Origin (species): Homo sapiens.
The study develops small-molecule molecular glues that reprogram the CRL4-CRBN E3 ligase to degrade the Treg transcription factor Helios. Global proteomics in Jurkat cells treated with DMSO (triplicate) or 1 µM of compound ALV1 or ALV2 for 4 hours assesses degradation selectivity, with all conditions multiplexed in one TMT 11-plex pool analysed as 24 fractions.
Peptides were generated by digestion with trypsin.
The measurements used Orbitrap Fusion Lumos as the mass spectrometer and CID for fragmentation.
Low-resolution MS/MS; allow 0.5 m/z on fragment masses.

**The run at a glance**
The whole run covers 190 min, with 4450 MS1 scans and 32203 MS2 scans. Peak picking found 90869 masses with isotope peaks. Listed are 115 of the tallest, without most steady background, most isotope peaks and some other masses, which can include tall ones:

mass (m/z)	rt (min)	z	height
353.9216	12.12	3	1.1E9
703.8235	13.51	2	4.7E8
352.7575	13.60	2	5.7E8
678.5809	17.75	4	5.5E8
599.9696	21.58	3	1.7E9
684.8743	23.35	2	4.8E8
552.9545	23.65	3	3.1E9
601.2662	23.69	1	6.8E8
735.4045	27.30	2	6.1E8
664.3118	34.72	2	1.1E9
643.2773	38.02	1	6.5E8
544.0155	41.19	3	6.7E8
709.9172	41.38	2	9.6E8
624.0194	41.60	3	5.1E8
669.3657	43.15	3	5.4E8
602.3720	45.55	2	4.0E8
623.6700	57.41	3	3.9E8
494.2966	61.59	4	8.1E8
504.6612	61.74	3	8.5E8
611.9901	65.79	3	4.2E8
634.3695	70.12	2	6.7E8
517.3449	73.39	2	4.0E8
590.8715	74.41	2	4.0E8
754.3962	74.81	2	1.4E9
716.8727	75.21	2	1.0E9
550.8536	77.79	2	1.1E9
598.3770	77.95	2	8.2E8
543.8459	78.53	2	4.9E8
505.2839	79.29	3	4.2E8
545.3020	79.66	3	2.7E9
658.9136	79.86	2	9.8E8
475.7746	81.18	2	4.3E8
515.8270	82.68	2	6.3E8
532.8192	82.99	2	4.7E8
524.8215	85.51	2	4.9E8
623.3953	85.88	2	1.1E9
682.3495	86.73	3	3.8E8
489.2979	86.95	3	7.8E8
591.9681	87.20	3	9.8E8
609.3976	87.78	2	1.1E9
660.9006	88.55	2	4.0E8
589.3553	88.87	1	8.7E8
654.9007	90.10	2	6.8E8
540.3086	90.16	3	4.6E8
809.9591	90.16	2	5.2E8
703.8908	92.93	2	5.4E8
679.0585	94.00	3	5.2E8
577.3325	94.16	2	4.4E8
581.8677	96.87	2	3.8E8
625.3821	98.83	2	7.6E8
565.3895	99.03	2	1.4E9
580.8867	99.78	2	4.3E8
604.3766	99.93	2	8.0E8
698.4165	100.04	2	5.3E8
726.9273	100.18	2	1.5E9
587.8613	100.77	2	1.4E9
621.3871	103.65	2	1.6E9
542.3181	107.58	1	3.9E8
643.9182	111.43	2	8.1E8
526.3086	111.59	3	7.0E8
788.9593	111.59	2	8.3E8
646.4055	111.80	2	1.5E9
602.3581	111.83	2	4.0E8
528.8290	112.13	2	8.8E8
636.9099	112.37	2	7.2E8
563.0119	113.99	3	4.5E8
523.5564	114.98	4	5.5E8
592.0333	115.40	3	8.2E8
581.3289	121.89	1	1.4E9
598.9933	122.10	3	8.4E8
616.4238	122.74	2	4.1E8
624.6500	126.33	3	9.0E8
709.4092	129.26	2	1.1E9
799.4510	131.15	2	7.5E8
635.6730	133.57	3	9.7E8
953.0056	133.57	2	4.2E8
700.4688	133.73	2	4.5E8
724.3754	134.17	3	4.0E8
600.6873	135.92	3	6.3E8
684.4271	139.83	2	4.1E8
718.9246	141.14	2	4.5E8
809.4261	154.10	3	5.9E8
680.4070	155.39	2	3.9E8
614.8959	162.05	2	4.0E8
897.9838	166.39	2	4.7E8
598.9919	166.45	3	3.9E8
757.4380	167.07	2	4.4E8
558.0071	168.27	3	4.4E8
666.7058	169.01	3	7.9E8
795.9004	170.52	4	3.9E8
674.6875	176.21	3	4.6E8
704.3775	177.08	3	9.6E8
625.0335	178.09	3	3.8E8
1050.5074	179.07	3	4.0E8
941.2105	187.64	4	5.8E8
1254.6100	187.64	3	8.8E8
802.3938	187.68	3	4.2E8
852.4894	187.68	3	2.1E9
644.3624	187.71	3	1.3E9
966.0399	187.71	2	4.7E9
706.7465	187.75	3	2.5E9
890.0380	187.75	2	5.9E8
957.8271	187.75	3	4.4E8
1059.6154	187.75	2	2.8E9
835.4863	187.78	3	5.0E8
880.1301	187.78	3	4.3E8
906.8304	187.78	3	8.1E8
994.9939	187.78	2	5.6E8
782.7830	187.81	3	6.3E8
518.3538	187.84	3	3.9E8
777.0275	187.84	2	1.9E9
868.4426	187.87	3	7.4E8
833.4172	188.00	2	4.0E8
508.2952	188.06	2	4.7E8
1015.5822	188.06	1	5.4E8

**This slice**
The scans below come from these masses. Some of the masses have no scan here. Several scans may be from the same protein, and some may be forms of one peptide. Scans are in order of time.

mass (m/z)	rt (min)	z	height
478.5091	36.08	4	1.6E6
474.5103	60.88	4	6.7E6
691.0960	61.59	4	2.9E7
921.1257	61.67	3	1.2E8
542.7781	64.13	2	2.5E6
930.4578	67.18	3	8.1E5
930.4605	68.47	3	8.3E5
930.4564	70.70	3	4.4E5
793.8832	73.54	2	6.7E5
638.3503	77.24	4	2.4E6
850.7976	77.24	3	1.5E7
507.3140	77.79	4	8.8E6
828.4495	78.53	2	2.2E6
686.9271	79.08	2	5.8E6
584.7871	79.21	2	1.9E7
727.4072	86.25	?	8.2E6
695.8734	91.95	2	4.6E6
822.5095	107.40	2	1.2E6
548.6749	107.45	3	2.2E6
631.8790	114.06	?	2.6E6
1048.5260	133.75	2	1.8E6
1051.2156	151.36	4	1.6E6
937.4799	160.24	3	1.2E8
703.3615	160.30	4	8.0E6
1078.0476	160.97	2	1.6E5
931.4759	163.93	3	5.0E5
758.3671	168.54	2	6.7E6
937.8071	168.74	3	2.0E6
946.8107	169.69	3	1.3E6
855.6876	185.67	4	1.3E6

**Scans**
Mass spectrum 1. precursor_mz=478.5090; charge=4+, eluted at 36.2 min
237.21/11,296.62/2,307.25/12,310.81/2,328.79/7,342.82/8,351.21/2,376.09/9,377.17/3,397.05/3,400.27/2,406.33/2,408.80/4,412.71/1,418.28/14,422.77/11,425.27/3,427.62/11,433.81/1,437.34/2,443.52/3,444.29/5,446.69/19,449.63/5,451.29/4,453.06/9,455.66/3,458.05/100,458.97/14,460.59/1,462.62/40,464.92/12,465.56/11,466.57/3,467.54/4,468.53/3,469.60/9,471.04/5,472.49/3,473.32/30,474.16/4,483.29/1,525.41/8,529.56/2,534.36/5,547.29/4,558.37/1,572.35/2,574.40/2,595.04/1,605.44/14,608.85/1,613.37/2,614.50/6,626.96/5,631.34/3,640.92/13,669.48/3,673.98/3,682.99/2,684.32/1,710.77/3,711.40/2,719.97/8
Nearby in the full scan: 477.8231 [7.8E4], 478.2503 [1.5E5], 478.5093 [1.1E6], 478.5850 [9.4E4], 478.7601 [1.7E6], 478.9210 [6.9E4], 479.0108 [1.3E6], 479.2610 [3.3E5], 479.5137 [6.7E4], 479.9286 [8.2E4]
Marked peaks: 376.09: y1, 473.32: y2, 237.21: y2 2+, 631.34: y4, 534.36: y7 2+, 400.27: b2, 547.29: b3, 422.77: b5 2+, 640.92: b8 2+, 427.62: b8 3+, 446.69: b9 3+, 719.97: b10 2+, 377.17: y1 isotope, 474.16: y2 isotope
Best candidate: (+229.16)-VAM(+15.99)HC(+57.02)LWHGTPK(+229.16)
Conf.: almost certain
Other possibilities: n/a

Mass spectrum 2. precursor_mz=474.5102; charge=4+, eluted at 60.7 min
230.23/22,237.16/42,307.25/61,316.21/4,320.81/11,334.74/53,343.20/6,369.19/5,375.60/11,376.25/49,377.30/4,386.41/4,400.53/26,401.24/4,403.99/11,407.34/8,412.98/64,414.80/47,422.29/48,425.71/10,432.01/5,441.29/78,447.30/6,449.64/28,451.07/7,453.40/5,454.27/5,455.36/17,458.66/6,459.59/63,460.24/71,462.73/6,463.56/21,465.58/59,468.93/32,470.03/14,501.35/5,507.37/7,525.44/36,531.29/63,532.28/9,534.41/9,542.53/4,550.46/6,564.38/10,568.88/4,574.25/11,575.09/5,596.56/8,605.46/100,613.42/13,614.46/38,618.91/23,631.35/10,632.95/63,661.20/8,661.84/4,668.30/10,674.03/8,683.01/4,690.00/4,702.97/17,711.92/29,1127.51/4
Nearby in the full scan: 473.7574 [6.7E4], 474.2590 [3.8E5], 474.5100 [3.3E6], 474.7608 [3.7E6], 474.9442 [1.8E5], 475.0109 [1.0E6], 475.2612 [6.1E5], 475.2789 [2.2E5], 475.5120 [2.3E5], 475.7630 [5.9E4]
Against scan 1, this peptide measures about 16.00 Da lighter. Shared peaks include that scan's y1, y2 2+, y4 and y7 2+. Moved by the same mass, divided by the ion's charge: scan 1's b3 to 531.29, b5 2+ to 414.80, b8 2+ to 632.95, b8 3+ to 422.29, b9 3+ to 441.29.
Marked peaks: 376.25: y1, 237.16: y2 2+, 574.25: y3, 631.35: y4, 316.21: y4 2+, 534.41: y7 2+, 614.46: y8 2+, 683.01: y9 2+, 531.29: b3, 668.30: b4, 334.74: b4 2+, 414.80: b5 2+, 1127.51: b7, 564.38: b7 2+, 632.95: b8 2+, 422.29: b8 3+, 661.20: b9 2+, 441.29: b9 3+, 711.92: b10 2+, 455.36: y2-H2O, 613.42: y4-H2O, 674.03: y9-H2O 2+, 702.97: b10-H2O 2+, 377.30: y1 isotope, 532.28: b3 isotope, 575.09: y3 isotope
Best candidate: (+229.16)-VAMHC(+57.02)LWHGTPK(+229.16)
Conf.: almost certain
Other possibilities: n/a

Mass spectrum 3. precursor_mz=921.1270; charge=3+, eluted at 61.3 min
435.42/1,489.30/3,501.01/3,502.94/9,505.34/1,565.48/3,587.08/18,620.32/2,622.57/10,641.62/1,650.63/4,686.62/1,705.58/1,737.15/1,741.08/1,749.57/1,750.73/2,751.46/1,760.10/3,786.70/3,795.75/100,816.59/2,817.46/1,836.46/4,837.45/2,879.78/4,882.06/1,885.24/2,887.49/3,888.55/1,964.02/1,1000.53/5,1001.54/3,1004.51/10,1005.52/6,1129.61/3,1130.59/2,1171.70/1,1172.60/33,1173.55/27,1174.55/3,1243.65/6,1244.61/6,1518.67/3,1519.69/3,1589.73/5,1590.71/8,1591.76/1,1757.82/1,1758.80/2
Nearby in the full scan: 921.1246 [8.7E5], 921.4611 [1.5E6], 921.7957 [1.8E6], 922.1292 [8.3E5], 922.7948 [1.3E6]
Marked peaks: 505.34: y2, 620.32: y3, 836.46: y5, 1004.51: y7, 502.94: y7 2+, 1172.60: y9, 587.08: y9 2+, 1243.65: y10, 622.57: y10 2+, 489.30: b3, 887.49: b7, 1000.53: b8, 1129.61: b9, 565.48: b9 2+, 1518.67: b12, 760.10: b12 2+, 1589.73: b13, 795.75: b13 2+, 1757.82: b15, 837.45: y5 isotope, 888.55: b7 isotope, 1001.54: b8 isotope, 1005.52: y7 isotope, 1130.59: b9 isotope, 1173.55: y9 isotope, 1244.61: y10 isotope
Best candidate: (+229.16)-STAPETAIEC(+57.02)TQAPAPASEDEK(+229.16)
Conf.: almost certain
Other possibilities: n/a

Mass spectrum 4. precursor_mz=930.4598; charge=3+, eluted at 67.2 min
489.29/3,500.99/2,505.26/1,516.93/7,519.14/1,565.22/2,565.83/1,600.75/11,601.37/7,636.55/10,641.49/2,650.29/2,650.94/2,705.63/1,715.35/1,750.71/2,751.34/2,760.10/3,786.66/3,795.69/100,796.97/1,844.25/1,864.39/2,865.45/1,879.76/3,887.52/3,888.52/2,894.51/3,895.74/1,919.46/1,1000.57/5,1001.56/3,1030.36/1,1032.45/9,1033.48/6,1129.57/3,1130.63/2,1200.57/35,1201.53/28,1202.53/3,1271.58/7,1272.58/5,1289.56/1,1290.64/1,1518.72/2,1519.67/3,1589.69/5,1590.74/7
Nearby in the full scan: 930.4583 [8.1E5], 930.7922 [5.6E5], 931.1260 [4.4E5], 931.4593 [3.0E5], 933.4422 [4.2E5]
Relative to scan 3, the neutral mass is about 28.00 Da heavier. Shared peaks include that scan's b7, b8, b9, b12, b12 2+, b13, b13 2+ and y2. Moved by the same mass, divided by the ion's charge: that scan's y5 to 864.39, y7 to 1032.45, y7 2+ to 516.93, y9 to 1200.57, y9 2+ to 600.75.
Marked peaks: 505.26: y2, 864.39: y5, 1032.45: y7, 516.93: y7 2+, 1200.57: y9, 600.75: y9 2+, 636.55: y10 2+, 489.29: b3, 715.35: b5, 887.52: b7, 1000.57: b8, 1129.57: b9, 1289.56: b10, 1518.72: b12, 760.10: b12 2+, 1589.69: b13, 795.69: b13 2+, 865.45: y5 isotope, 888.52: b7 isotope, 1001.56: b8 isotope, 1033.48: y7 isotope, 1130.63: b9 isotope, 1201.53: y9 isotope, 1290.64: b10 isotope
Best candidate: (+229.16)-STAPETAIEC(+57.02)TQAPAPAS(+27.99)EDEK(+229.16)
Conf.: highly likely
Other possibilities: n/a

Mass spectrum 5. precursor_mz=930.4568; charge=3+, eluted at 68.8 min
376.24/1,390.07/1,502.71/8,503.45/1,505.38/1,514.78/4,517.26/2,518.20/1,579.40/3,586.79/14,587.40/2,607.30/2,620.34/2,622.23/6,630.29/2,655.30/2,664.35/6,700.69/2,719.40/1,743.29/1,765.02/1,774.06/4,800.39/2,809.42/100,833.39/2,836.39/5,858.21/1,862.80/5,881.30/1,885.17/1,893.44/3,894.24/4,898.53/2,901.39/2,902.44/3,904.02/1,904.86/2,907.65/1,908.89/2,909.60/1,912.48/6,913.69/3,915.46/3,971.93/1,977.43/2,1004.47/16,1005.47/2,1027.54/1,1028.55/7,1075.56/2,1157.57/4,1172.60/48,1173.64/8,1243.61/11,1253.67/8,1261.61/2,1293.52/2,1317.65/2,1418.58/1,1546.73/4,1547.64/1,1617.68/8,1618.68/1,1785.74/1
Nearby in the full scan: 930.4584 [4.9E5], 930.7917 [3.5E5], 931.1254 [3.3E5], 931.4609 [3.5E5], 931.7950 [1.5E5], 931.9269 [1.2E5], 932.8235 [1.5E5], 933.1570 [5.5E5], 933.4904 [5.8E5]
Relative to scan 3, the neutral mass is about 27.99 Da heavier. The peaks in common include scan 3's y3, y5, y7, y7 2+, y9, y9 2+, y10 and y10 2+. Moved by the same mass, divided by the ion's charge: scan 3's b7 to 915.46, b8 to 1028.55, b9 to 1157.57, b9 2+ to 579.40, b12 to 1546.73.
Marked peaks: 620.34: y3, 836.39: y5, 1004.47: y7, 502.71: y7 2+, 1172.60: y9, 586.79: y9 2+, 1243.61: y10, 622.23: y10 2+, 915.46: b7, 1028.55: b8, 514.78: b8 2+, 1157.57: b9, 579.40: b9 2+, 1317.65: b10, 1546.73: b12, 774.06: b12 2+, 1617.68: b13, 809.42: b13 2+, 893.44: b15 2+, 977.43: b17 2+, 800.39: b13-H2O 2+, 1005.47: y7 isotope, 1173.64: y9 isotope, 1547.64: b12 isotope, 1618.68: b13 isotope
Best candidate: (+229.16)-S(+27.99)TAPETAIEC(+57.02)TQAPAPASEDEK(+229.16)
Conf.: about even
Other possibilities: (+229.16)-ST(+27.99)APETAIEC(+57.02)TQAPAPASEDEK(+229.16) (less likely)
The site of the modification is ambiguous.

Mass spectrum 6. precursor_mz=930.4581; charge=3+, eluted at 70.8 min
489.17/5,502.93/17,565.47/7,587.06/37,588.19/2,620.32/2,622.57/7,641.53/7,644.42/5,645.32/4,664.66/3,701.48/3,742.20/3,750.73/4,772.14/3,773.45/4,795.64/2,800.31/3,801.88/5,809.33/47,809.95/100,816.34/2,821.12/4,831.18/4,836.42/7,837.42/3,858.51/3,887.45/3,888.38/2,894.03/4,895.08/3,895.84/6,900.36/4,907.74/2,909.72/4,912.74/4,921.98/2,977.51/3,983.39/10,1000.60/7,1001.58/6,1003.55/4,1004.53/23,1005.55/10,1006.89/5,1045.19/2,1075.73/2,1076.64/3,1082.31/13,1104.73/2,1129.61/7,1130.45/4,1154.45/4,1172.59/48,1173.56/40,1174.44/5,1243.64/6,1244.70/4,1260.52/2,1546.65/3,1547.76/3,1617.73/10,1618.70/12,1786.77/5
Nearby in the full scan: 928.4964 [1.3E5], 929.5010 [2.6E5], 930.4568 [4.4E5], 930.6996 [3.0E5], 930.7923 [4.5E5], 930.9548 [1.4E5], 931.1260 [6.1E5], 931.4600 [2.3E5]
The same precursor as scan 4, but 4 min later. A modification may sit on another residue here, which would move the fragments between the two sites. Recurring here: that scan's b3, b7, b8 and b9.
Marked peaks: 620.32: y3, 836.42: y5, 1004.53: y7, 502.93: y7 2+, 1172.59: y9, 587.06: y9 2+, 1243.64: y10, 489.17: b3, 816.34: b6, 887.45: b7, 1000.60: b8, 1129.61: b9, 1546.65: b12, 1617.73: b13, 809.33: b13 2+, 977.51: b17 2+, 1076.64: b19-H2O 2+, 837.42: y5 isotope, 1001.58: b8 isotope, 1005.55: y7 isotope, 1130.45: b9 isotope, 1173.56: y9 isotope, 1244.70: y10 isotope, 1547.76: b12 isotope, 1618.70: b13 isotope
Best candidate: (+229.16)-STAPETAIEC(+57.02)T(+27.99)QAPAPASEDEK(+229.16)
Conf.: highly likely
Other possibilities: n/a

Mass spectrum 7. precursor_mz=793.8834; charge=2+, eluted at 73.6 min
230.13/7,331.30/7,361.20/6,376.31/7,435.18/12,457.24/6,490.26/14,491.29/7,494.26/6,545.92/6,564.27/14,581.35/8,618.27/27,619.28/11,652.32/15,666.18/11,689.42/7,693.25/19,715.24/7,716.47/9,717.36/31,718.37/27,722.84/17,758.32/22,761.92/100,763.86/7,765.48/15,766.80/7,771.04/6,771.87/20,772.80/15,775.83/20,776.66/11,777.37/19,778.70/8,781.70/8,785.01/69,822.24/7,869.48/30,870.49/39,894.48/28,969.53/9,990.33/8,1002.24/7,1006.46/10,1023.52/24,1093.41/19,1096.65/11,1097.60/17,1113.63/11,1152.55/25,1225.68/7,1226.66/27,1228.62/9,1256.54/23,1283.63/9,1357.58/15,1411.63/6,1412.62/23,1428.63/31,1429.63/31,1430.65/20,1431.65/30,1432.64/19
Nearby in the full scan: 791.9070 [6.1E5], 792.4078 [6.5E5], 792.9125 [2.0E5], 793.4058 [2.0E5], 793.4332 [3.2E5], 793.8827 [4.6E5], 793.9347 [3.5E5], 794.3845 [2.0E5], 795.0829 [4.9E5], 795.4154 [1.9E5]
Marked peaks: 435.18: y3, 564.27: y4, 693.25: y5, 822.24: y6, 1006.46: y8, 1093.41: y9, 1256.54: y10, 331.30: b1, 494.26: b2, 581.35: b3, 652.32: b4, 765.48: b5, 894.48: b6, 1023.52: b7, 1152.55: b8, 1283.63: b9, 1412.62: b10, 785.01: prec-H2O 2+
Best candidate: (+229.16)-TYSALEEEMER
Conf.: almost certain
Other possibilities: n/a

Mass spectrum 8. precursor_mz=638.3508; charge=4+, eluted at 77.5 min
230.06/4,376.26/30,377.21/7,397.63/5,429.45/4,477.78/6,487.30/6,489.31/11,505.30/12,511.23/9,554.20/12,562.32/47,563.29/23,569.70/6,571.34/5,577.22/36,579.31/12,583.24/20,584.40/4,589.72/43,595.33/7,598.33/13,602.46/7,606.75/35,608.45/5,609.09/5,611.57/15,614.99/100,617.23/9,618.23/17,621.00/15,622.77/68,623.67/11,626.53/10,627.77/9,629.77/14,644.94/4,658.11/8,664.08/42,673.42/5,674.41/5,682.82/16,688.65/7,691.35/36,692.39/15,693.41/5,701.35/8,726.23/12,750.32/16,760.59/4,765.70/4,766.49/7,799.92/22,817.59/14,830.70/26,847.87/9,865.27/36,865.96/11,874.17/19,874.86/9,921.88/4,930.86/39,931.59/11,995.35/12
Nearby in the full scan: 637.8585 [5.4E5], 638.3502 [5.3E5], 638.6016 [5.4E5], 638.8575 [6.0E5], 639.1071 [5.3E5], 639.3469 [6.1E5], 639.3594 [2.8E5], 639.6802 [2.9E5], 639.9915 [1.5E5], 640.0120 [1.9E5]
Marked peaks: 376.26: y1, 505.30: y2, 562.32: y3, 691.35: y4, 874.86: y11 2+, 701.35: b8 2+, 830.70: b10 2+, 874.17: b11 2+, 930.86: b12 2+, 995.35: b13 2+, 487.30: y2-H2O, 673.42: y4-H2O, 583.24: b3-H2O, 377.21: y1 isotope, 563.29: y3 isotope, 584.40: b3-H2O isotope, 692.39: y4 isotope
Best candidate: (+229.16)-IEENSLK(+229.16)EEESIEGEK(+229.16)
Conf.: almost certain
Other possibilities: n/a

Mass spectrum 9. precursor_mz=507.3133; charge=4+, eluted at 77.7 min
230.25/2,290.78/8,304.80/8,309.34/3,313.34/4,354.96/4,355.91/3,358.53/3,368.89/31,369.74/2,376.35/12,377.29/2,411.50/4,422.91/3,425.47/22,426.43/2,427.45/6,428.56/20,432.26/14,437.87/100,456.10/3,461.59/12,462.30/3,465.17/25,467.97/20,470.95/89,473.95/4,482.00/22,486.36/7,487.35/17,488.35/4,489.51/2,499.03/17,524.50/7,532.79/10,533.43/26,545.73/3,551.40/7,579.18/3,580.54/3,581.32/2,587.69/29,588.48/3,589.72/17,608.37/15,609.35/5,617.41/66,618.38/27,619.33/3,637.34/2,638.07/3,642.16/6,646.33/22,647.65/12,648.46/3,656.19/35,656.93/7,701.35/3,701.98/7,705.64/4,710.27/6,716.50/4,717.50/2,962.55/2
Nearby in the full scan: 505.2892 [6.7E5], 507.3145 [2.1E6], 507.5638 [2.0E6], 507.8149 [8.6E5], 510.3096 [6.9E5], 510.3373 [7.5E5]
Marked peaks: 376.35: y1, 617.41: y3, 716.50: y4, 532.79: y7 2+, 589.72: y8 2+, 646.33: y9 2+, 608.37: b3, 304.80: b3 2+, 368.89: b4 2+, 425.47: b5 2+, 962.55: b6, 482.00: b6 2+, 587.69: b8 2+, 656.19: b9 2+, 437.87: b9 3+, 705.64: b10 2+, 470.95: b10 3+, 486.36: y2-H2O, 487.35: y2-NH3, 377.29: y1 isotope, 488.35: y2-NH3 isotope, 609.35: b3 isotope, 618.38: y3 isotope, 717.50: y4 isotope
Best candidate: (+229.16)-QLHQLLPNHVLQK(+229.16)
Conf.: almost certain
Other possibilities: n/a

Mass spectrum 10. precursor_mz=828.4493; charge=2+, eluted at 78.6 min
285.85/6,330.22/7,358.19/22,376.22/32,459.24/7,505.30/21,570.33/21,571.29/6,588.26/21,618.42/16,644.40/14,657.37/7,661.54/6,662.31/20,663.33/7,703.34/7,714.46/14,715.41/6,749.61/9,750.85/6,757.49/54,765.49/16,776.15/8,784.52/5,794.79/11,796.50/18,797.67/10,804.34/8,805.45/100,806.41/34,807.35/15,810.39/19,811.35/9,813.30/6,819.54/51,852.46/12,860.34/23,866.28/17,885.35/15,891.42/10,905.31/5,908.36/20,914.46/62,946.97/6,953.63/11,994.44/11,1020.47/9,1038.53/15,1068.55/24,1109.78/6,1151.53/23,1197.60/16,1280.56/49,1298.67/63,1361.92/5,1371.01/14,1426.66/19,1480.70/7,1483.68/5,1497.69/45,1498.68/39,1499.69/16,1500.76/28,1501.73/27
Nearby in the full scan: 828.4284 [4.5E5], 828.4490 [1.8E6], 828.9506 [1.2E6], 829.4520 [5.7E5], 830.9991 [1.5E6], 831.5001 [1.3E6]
Marked peaks: 376.22: y1, 505.30: y2, 618.42: y3, 765.49: y4, 852.46: y5, 953.63: y6, 1068.55: y7, 1197.60: y8, 1298.67: y9, 358.19: b1, 459.24: b2, 588.26: b3, 703.34: b4, 804.34: b5, 891.42: b6, 1038.53: b7, 1151.53: b8, 1280.56: b9, 570.33: b3-H2O, 1020.47: b7-H2O, 330.22: a1, 819.54: prec-H2O 2+
Best candidate: (+229.16)-QTES(+27.99)TSFLEK(+229.16)
Conf.: highly likely
Other possibilities: n/a

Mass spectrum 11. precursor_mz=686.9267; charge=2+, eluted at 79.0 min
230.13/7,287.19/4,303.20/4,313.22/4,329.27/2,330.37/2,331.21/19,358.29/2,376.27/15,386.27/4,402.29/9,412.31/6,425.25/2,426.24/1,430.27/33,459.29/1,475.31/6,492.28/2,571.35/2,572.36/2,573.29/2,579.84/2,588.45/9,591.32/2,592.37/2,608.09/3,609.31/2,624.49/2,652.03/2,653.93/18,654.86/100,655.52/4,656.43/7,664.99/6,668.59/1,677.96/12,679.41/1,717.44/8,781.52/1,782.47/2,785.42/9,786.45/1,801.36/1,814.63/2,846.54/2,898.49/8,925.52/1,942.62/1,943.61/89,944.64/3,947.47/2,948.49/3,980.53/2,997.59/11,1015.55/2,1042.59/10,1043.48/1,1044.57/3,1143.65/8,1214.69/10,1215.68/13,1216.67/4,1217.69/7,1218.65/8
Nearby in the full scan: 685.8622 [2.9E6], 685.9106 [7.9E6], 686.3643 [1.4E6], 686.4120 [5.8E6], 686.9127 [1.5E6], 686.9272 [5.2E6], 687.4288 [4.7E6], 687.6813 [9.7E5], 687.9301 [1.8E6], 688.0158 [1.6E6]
Marked peaks: -
Best candidate: no reliable match

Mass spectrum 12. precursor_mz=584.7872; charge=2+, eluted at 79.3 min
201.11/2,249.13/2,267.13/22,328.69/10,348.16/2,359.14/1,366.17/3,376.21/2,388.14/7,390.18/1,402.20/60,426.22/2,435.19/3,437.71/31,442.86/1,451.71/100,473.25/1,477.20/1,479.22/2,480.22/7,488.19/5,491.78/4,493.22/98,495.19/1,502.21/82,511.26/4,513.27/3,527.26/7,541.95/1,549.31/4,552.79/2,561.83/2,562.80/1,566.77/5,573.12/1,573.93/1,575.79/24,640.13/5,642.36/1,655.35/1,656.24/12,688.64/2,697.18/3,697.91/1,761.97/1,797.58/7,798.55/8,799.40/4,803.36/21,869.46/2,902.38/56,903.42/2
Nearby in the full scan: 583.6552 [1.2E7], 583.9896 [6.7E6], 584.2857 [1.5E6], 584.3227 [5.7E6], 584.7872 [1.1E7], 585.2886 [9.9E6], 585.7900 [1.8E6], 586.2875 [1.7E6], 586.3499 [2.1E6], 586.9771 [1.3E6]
Marked peaks: 267.13: y2, 366.17: y3, 513.27: y4, 527.26: b2, 656.24: b3, 803.36: b4, 402.20: b4 2+, 902.38: b5, 451.71: b5 2+, 502.21: b6 2+, 249.13: y2-H2O, 575.79: prec-H2O 2+, 903.42: b5 isotope
Best candidate: (+229.16)-C(+57.02)HEFVTF
Conf.: almost certain
Other possibilities: n/a

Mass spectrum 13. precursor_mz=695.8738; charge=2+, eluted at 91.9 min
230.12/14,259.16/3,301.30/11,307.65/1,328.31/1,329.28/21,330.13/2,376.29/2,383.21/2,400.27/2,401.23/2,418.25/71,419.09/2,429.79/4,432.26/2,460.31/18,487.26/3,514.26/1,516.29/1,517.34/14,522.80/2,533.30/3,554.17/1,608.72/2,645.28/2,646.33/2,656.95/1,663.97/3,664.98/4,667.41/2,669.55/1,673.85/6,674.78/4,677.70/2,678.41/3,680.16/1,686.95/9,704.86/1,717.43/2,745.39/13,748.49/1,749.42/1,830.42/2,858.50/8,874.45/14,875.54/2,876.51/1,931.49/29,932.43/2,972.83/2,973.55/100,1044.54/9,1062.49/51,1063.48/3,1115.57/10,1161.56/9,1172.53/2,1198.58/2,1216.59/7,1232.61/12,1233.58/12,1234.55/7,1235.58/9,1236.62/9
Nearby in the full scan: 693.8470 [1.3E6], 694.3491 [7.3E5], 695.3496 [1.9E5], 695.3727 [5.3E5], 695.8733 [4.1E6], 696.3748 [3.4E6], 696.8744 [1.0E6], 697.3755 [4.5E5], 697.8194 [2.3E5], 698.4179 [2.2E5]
Marked peaks: 418.25: y4, 533.30: y5, 874.45: y8, 931.49: y9, 1062.49: y10, 329.28: b1, 460.31: b2, 517.34: b3, 745.39: b5, 858.50: b6, 973.55: b7, 1044.54: b8, 1115.57: b9, 1216.59: b10, 259.16: y2-NH3, 401.23: y4-NH3, 1198.58: b10-H2O, 301.30: a1, 432.26: a2, 686.95: prec-H2O 2+, 419.09: y4 isotope, 875.54: y8 isotope, 932.43: y9 isotope, 1063.48: y10 isotope
Best candidate: (+229.16)-VMGPMLDAATR
Conf.: almost certain
Other possibilities: n/a

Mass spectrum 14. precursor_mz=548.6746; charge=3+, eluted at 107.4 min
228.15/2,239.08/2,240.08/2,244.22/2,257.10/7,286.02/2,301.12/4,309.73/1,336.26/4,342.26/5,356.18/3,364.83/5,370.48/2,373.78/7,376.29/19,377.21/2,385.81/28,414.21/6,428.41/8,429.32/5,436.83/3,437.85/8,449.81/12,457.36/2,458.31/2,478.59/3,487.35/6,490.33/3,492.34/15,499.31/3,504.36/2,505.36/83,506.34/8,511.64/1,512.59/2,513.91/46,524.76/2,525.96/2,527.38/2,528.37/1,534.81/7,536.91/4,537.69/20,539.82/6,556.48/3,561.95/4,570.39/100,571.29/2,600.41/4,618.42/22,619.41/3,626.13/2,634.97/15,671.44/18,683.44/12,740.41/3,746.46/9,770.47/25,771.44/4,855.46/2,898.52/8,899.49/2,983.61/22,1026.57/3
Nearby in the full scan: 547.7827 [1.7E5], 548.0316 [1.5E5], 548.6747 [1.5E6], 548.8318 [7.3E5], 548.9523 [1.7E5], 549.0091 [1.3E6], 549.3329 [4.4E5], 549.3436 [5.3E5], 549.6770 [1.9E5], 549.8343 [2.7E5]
Marked peaks: 376.29: y1, 505.36: y2, 618.42: y3, 746.46: y4, 373.78: y4 2+, 437.85: y5 2+, 414.21: b2, 671.44: b5, 336.26: b5 2+, 770.47: b6, 385.81: b6 2+, 898.52: b7, 449.81: b7 2+, 513.91: b8 2+, 570.39: b9 2+, 634.97: b10 2+, 377.21: y1 isotope, 506.34: y2 isotope, 619.41: y3 isotope, 771.44: b6 isotope, 899.49: b7 isotope
Best candidate: (+229.16)-IASVAVQQIEK(+229.16)
Conf.: almost certain
Other possibilities: n/a

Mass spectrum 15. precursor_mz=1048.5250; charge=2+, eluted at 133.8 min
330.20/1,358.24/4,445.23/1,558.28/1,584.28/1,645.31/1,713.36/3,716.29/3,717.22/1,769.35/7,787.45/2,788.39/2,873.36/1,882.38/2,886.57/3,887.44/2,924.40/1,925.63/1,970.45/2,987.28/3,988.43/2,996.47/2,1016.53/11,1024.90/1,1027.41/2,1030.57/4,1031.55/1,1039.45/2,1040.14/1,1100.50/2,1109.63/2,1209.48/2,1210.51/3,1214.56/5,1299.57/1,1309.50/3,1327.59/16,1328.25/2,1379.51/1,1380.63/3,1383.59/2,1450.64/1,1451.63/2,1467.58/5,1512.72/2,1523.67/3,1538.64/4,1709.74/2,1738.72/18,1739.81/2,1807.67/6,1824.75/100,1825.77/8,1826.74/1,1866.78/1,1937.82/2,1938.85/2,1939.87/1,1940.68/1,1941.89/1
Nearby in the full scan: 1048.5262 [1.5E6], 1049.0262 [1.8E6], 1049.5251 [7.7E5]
Marked peaks: 769.35: y6, 1109.63: y9, 1383.59: y11, 1738.72: y14, 358.24: b1, 584.28: b3, 713.36: b4, 873.36: b5, 987.28: b6, 1100.50: b7, 1214.56: b8, 1327.59: b9, 1523.67: b11, 1709.74: b12, 1824.75: b13, 1309.50: b9-H2O, 1807.67: b13-NH3, 330.20: a1, 1039.45: prec-H2O 2+, 988.43: b6 isotope, 1739.81: y14 isotope, 1825.77: b13 isotope
Best candidate: (+229.16)-QPEEC(+57.02)NLNLPVWDPR
Conf.: almost certain
Other possibilities: n/a

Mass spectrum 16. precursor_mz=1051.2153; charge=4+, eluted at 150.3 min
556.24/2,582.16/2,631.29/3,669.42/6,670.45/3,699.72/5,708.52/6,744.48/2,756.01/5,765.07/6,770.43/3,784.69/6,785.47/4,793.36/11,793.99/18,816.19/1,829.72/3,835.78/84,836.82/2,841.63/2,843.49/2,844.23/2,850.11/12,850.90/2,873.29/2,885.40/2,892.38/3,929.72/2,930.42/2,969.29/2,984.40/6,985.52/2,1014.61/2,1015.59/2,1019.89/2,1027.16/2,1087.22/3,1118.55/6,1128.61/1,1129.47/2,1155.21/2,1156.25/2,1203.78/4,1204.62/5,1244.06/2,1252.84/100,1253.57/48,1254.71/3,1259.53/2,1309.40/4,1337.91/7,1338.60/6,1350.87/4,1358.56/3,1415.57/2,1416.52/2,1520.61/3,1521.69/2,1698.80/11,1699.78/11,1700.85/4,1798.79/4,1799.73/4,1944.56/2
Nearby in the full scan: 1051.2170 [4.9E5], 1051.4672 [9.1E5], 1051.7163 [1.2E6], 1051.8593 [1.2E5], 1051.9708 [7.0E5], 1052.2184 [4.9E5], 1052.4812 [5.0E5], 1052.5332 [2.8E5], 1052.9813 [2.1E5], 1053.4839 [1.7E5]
Marked peaks: 1252.84: y21 2+, 835.78: y21 3+, 1337.91: y23 2+, 556.24: b4, 669.42: b5, 770.43: b6, 885.40: b7, 1014.61: b8, 1128.61: b9, 1415.57: b12, 793.36: b14 2+, 1698.80: b15, 850.11: b15 2+, 670.45: b5 isotope, 1416.52: b12 isotope, 1699.78: b15 isotope
Best candidate: (+229.16)-AGPTLTDENGDDLGLPPS(+79.97)PGDTSYYQDQVDDFHEAR
Conf.: less likely
Other possibilities: (+229.16)-AGPTLTDENGDDLGLPPSPGDTS(+79.97)YYQDQVDDFHEAR (less likely)
The site of the modification is ambiguous.

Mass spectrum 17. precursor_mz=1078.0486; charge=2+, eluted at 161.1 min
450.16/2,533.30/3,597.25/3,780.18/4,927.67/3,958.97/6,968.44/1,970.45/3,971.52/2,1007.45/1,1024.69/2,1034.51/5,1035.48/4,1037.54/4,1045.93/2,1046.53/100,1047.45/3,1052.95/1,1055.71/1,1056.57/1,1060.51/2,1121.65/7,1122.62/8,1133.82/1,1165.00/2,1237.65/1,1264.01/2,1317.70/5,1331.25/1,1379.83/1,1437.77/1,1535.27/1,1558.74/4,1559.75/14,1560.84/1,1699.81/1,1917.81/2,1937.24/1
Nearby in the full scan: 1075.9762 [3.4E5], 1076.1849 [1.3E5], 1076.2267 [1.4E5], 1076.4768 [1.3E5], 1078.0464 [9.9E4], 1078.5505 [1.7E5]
Marked peaks: 1121.65: y9, 1558.74: y13, 780.18: y13 2+, 597.25: b3, 1034.51: b7
Best candidate: (+229.16)-YGM(+15.99)PPQDAFTTQWLVR
Conf.: about even
Other possibilities: n/a

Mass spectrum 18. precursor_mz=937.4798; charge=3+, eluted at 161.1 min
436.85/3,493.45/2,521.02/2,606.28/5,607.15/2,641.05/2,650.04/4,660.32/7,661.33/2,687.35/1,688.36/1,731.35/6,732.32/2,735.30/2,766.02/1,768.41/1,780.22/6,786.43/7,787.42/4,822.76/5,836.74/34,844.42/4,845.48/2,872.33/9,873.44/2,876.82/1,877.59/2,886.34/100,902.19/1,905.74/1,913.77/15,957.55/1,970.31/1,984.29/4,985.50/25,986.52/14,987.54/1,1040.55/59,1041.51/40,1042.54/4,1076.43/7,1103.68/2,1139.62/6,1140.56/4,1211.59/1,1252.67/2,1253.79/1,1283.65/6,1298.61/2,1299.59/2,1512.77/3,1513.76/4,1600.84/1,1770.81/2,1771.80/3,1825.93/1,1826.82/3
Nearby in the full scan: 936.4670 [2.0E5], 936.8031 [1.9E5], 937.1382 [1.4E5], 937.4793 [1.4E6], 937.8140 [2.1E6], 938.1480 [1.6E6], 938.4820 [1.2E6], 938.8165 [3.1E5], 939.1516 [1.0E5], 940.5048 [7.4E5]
Marked peaks: 660.32: y6, 731.35: y7, 844.42: y8, 1040.55: y10, 521.02: y10 2+, 1139.62: y11, 1252.67: y12, 1512.77: y14, 1825.93: y17, 913.77: y17 2+, 606.28: b3, 735.30: b4, 872.33: b5, 436.85: b5 2+, 985.50: b6, 493.45: b6 2+, 1211.59: b8, 1298.61: b9, 650.04: b9 2+, 836.74: b12 2+, 1770.81: b13, 886.34: b13 2+, 984.29: b15 2+, 607.15: b3 isotope, 661.33: y6 isotope, 732.32: y7 isotope, 845.48: y8 isotope, 873.44: b5 isotope, 986.52: b6 isotope, 1041.51: y10 isotope, 1140.56: y11 isotope, 1253.79: y12 isotope, 1299.59: b9 isotope, 1513.76: y14 isotope
Best candidate: (+229.16)-FNDEHIPESPYLVPVIAPSDDAR
Conf.: almost certain
Other possibilities: n/a

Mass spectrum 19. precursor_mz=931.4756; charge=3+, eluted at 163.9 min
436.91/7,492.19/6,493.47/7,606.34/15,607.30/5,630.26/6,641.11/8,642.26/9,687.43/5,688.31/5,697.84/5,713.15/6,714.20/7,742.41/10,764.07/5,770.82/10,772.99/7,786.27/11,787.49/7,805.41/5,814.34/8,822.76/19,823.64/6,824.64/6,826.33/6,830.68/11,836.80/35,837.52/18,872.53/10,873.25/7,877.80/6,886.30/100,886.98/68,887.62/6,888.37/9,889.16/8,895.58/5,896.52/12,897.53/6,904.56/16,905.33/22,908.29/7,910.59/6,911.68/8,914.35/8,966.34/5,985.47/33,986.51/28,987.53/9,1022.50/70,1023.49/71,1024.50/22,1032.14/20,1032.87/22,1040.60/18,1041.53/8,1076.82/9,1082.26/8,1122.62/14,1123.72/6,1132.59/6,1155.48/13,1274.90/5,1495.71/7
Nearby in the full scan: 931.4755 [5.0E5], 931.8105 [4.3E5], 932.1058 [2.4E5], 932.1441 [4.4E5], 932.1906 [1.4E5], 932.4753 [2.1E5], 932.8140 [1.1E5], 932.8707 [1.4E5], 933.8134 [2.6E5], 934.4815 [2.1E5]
Marked peaks: 642.26: y6, 713.15: y7, 826.33: y8, 1022.50: y10, 904.56: y17 2+, 606.34: b3, 872.53: b5, 436.91: b5 2+, 985.47: b6, 493.47: b6 2+, 836.80: b12 2+, 886.30: b13 2+, 1040.60: b16 2+, 895.58: y17-H2O 2+, 770.82: b11-H2O 2+, 607.30: b3 isotope
Best candidate: (+229.16)-FNDEHIPESPYLVPVIAPSD(-18.01)DAR
Conf.: less likely
Other possibilities: (+229.16)-FNDEHIPESPYLVPVIAPSDD(-18.01)AR (less likely); (+229.16)-FNDEHIPESPYLVPVIAPS(-18.01)DDAR (less likely)
The site of the modification is ambiguous.

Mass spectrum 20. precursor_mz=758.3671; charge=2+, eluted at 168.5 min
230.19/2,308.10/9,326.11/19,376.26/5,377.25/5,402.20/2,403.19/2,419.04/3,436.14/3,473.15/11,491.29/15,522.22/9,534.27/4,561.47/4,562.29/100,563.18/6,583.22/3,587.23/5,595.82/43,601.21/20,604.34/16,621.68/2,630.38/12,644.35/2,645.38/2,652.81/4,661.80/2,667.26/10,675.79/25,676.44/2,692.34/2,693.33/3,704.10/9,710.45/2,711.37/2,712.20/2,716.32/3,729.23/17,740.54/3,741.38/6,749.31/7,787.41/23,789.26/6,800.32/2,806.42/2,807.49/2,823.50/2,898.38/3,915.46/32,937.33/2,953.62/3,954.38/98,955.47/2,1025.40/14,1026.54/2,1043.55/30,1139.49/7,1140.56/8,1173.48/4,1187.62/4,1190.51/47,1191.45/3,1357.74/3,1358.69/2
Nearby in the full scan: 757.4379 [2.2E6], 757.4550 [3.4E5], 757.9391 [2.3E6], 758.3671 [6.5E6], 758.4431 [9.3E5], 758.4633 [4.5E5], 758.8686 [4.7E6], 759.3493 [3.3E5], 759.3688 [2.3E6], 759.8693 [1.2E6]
Marked peaks: 326.11: y2, 473.15: y3, 601.21: y4, 729.23: y5, 800.32: y6, 954.38: y8, 1025.40: y9, 1139.49: y10, 377.25: b1, 491.29: b2, 562.29: b3, 716.32: b5, 787.41: b6, 915.46: b7, 1043.55: b8, 1190.51: b9, 308.10: y2-H2O, 583.22: y4-H2O, 937.33: y8-NH3, 898.38: b7-NH3, 1173.48: b9-NH3, 534.27: a3, 749.31: prec-H2O 2+, 563.18: b3 isotope, 955.47: y8 isotope, 1191.45: b9 isotope
Best candidate: (+229.16)-FNAPGAQQFC(+57.02)F
Conf.: almost certain
Other possibilities: n/a

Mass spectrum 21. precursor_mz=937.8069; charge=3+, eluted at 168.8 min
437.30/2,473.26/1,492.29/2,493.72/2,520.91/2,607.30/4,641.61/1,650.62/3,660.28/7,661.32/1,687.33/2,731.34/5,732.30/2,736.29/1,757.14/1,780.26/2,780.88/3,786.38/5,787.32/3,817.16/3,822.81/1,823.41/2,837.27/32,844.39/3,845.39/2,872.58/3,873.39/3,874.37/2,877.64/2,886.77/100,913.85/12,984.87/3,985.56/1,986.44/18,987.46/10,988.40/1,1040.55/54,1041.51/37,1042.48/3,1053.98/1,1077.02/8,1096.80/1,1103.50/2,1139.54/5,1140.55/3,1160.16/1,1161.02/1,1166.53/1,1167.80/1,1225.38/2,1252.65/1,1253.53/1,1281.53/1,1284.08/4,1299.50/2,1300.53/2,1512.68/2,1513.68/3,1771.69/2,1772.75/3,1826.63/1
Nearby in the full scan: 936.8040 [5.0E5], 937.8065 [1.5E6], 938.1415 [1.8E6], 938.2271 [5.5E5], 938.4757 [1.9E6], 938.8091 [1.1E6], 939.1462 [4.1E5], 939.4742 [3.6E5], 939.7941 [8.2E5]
Against scan 18, the neutral mass is about 0.98 Da heavier. Shared peaks include scan 18's y6, y7, y8, y10, y10 2+, y11, y12 and y17 2+.
Marked peaks: 660.28: y6, 731.34: y7, 844.39: y8, 1040.55: y10, 520.91: y10 2+, 1139.54: y11, 1252.65: y12, 913.85: y17 2+, 492.29: b2, 607.30: b3, 736.29: b4, 873.39: b5, 986.44: b6, 1299.50: b9, 837.27: b12 2+, 886.77: b13 2+, 1077.02: b17 2+, 1284.08: b21 2+, 661.32: y6 isotope, 732.30: y7 isotope, 845.39: y8 isotope, 874.37: b5 isotope, 987.46: b6 isotope, 1041.51: y10 isotope, 1140.55: y11 isotope, 1253.53: y12 isotope
Best candidate: (+229.16)-FN(+0.98)DEHIPESPYLVPVIAPSDDAR
Conf.: highly likely
Other possibilities: n/a

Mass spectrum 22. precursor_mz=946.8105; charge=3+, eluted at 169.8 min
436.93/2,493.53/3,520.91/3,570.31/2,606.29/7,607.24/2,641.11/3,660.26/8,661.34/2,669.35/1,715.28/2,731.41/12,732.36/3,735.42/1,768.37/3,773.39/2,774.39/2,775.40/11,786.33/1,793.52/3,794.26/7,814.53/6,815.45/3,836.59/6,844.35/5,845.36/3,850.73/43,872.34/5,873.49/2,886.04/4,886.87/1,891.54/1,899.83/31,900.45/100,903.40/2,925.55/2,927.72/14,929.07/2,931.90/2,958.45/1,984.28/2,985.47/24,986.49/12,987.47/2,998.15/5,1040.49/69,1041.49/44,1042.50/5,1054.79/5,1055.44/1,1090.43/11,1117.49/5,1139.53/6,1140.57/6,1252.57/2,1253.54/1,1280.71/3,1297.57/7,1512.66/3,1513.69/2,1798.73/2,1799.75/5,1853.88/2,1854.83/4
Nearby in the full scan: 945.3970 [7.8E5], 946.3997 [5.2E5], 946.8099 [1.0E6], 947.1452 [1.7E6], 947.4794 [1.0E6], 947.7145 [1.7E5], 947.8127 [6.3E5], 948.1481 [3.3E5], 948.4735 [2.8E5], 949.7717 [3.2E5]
Compared with scan 18, this peptide measures about 27.99 Da heavier. Shared peaks include that scan's y6, y7, y8, y10, y10 2+, y11, y12 and y14. Shifted by that mass, divided by the ion's charge: scan 18's b12 2+ to 850.73, b13 to 1798.73, b15 2+ to 998.15, y17 to 1853.88, y17 2+ to 927.72.
Marked peaks: 660.26: y6, 731.41: y7, 844.35: y8, 1040.49: y10, 520.91: y10 2+, 1139.53: y11, 1252.57: y12, 1512.66: y14, 814.53: y15 2+, 1853.88: y17, 927.72: y17 2+, 1117.49: y20 2+, 606.29: b3, 872.34: b5, 985.47: b6, 850.73: b12 2+, 1798.73: b13, 899.83: b13 2+, 998.15: b15 2+, 1054.79: b16 2+, 1090.43: b17 2+, 1297.57: b21 2+, 607.24: b3 isotope, 661.34: y6 isotope, 732.36: y7 isotope, 873.49: b5 isotope, 986.49: b6 isotope, 1041.49: y10 isotope, 1140.57: y11 isotope, 1253.54: y12 isotope, 1513.69: y14 isotope
Best candidate: (+229.16)-FNDEHIPES(+27.99)PYLVPVIAPSDDAR
Conf.: highly likely
Other possibilities: n/a

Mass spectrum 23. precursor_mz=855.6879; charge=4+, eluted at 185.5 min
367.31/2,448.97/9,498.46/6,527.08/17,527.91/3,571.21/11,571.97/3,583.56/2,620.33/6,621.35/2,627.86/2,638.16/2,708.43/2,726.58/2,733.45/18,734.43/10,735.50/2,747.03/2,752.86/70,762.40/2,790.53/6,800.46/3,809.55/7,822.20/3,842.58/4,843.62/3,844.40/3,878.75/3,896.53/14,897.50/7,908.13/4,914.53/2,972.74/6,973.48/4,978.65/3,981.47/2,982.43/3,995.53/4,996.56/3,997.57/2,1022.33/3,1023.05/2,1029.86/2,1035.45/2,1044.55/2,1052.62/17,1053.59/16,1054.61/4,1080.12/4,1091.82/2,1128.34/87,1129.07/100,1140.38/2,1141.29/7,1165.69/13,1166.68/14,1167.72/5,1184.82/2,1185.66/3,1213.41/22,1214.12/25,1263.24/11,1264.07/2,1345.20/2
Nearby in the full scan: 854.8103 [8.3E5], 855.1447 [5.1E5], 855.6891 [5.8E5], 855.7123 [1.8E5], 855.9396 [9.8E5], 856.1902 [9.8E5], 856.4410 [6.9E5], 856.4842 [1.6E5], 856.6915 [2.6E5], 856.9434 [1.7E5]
Marked peaks: 981.47: y8, 908.13: y15 2+, 1128.34: y19 2+, 1184.82: y20 2+, 1213.41: y21 2+, 620.33: b3, 733.45: b4, 896.53: b5, 448.97: b5 2+, 995.53: b6, 1052.62: b7, 527.08: b7 2+, 1165.69: b8, 978.65: b6-NH3, 621.35: b3 isotope, 734.43: b4 isotope, 897.50: b5 isotope, 996.56: b6 isotope
Best candidate: (+229.16)-YLNIYVGLPDVEESFNVTRPVSPHEC(+57.02)R
Conf.: highly likely
Other possibilities: n/a

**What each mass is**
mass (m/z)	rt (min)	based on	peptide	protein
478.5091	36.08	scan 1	(+229.16)-VAM(+15.99)HC(+57.02)LWHGTPK(+229.16)	PUM3
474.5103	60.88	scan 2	(+229.16)-VAMHC(+57.02)LWHGTPK(+229.16)	PUM3
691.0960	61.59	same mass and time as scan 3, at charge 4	(+229.16)-STAPETAIEC(+57.02)TQAPAPASEDEK(+229.16)	CHD4
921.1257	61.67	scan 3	(+229.16)-STAPETAIEC(+57.02)TQAPAPASEDEK(+229.16)	CHD4
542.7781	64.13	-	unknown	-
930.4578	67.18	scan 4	(+229.16)-STAPETAIEC(+57.02)TQAPAPAS(+27.99)EDEK(+229.16)	CHD4
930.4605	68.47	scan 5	(+229.16)-S(+27.99)TAPETAIEC(+57.02)TQAPAPASEDEK(+229.16) (site uncertain)	CHD4
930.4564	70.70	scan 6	(+229.16)-STAPETAIEC(+57.02)T(+27.99)QAPAPASEDEK(+229.16)	CHD4
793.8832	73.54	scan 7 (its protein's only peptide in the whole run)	(+229.16)-TYSALEEEMER	HMOX2 (rests on one peptide)
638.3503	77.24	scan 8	(+229.16)-IEENSLK(+229.16)EEESIEGEK(+229.16)	CHD4
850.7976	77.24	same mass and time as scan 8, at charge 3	(+229.16)-IEENSLK(+229.16)EEESIEGEK(+229.16)	CHD4
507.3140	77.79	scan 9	(+229.16)-QLHQLLPNHVLQK(+229.16)	PAPOLA
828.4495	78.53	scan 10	(+229.16)-QTES(+27.99)TSFLEK(+229.16)	PSMA6
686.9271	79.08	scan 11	unknown	-
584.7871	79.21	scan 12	(+229.16)-C(+57.02)HEFVTF	PRKCA (or a close relative)
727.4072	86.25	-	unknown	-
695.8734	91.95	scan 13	(+229.16)-VMGPMLDAATR	POLR3B
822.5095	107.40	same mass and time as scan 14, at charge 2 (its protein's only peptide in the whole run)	(+229.16)-IASVAVQQIEK(+229.16)	FASTKD1 (rests on one peptide)
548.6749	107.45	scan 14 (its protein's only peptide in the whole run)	(+229.16)-IASVAVQQIEK(+229.16)	FASTKD1 (rests on one peptide)
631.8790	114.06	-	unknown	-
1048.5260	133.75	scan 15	(+229.16)-QPEEC(+57.02)NLNLPVWDPR	PAPOLA
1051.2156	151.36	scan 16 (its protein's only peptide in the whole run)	(+229.16)-AGPTLTDENGDDLGLPPS(+79.97)PGDTSYYQDQVDDFHEAR (only a guess)	UTP3, if the peptide is right (rests on one peptide)
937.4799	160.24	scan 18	(+229.16)-FNDEHIPESPYLVPVIAPSDDAR	FLNB
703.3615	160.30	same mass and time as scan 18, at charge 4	(+229.16)-FNDEHIPESPYLVPVIAPSDDAR	FLNB
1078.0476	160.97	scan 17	(+229.16)-YGM(+15.99)PPQDAFTTQWLVR (uncertain)	CHD4, if the peptide is right
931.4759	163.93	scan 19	(+229.16)-FNDEHIPESPYLVPVIAPSD(-18.01)DAR (only a guess)	FLNB, if the peptide is right
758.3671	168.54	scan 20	(+229.16)-FNAPGAQQFC(+57.02)F	CHD4 (or a close relative)
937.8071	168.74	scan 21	(+229.16)-FN(+0.98)DEHIPESPYLVPVIAPSDDAR	FLNB
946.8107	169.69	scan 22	(+229.16)-FNDEHIPES(+27.99)PYLVPVIAPSDDAR	FLNB
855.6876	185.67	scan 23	(+229.16)-YLNIYVGLPDVEESFNVTRPVSPHEC(+57.02)R	POLR3B

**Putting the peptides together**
- Scans 3, 4, 5, 6, 8 and 20: 3 peptides of Chromodomain-helicase-DNA-binding protein 4 (CHD4, Q14839). These scans cover residues 1112-1122, 1566-1581 and 1585-1606 of its 1912 residues. 1 of the peptides could also come from a close relative. Scan 17 may belong here too.
- Scans 9 and 15: 2 peptides of Poly(A) polymerase alpha (PAPOLA, P51003). These scans cover residues 289-303 and 492-504 of its 745 residues.
- Scans 13 and 23: 2 peptides of DNA-directed RNA polymerase III subunit RPC2 (POLR3B, Q9NW08). These scans cover residues 77-103 and 790-800 of its 1133 residues.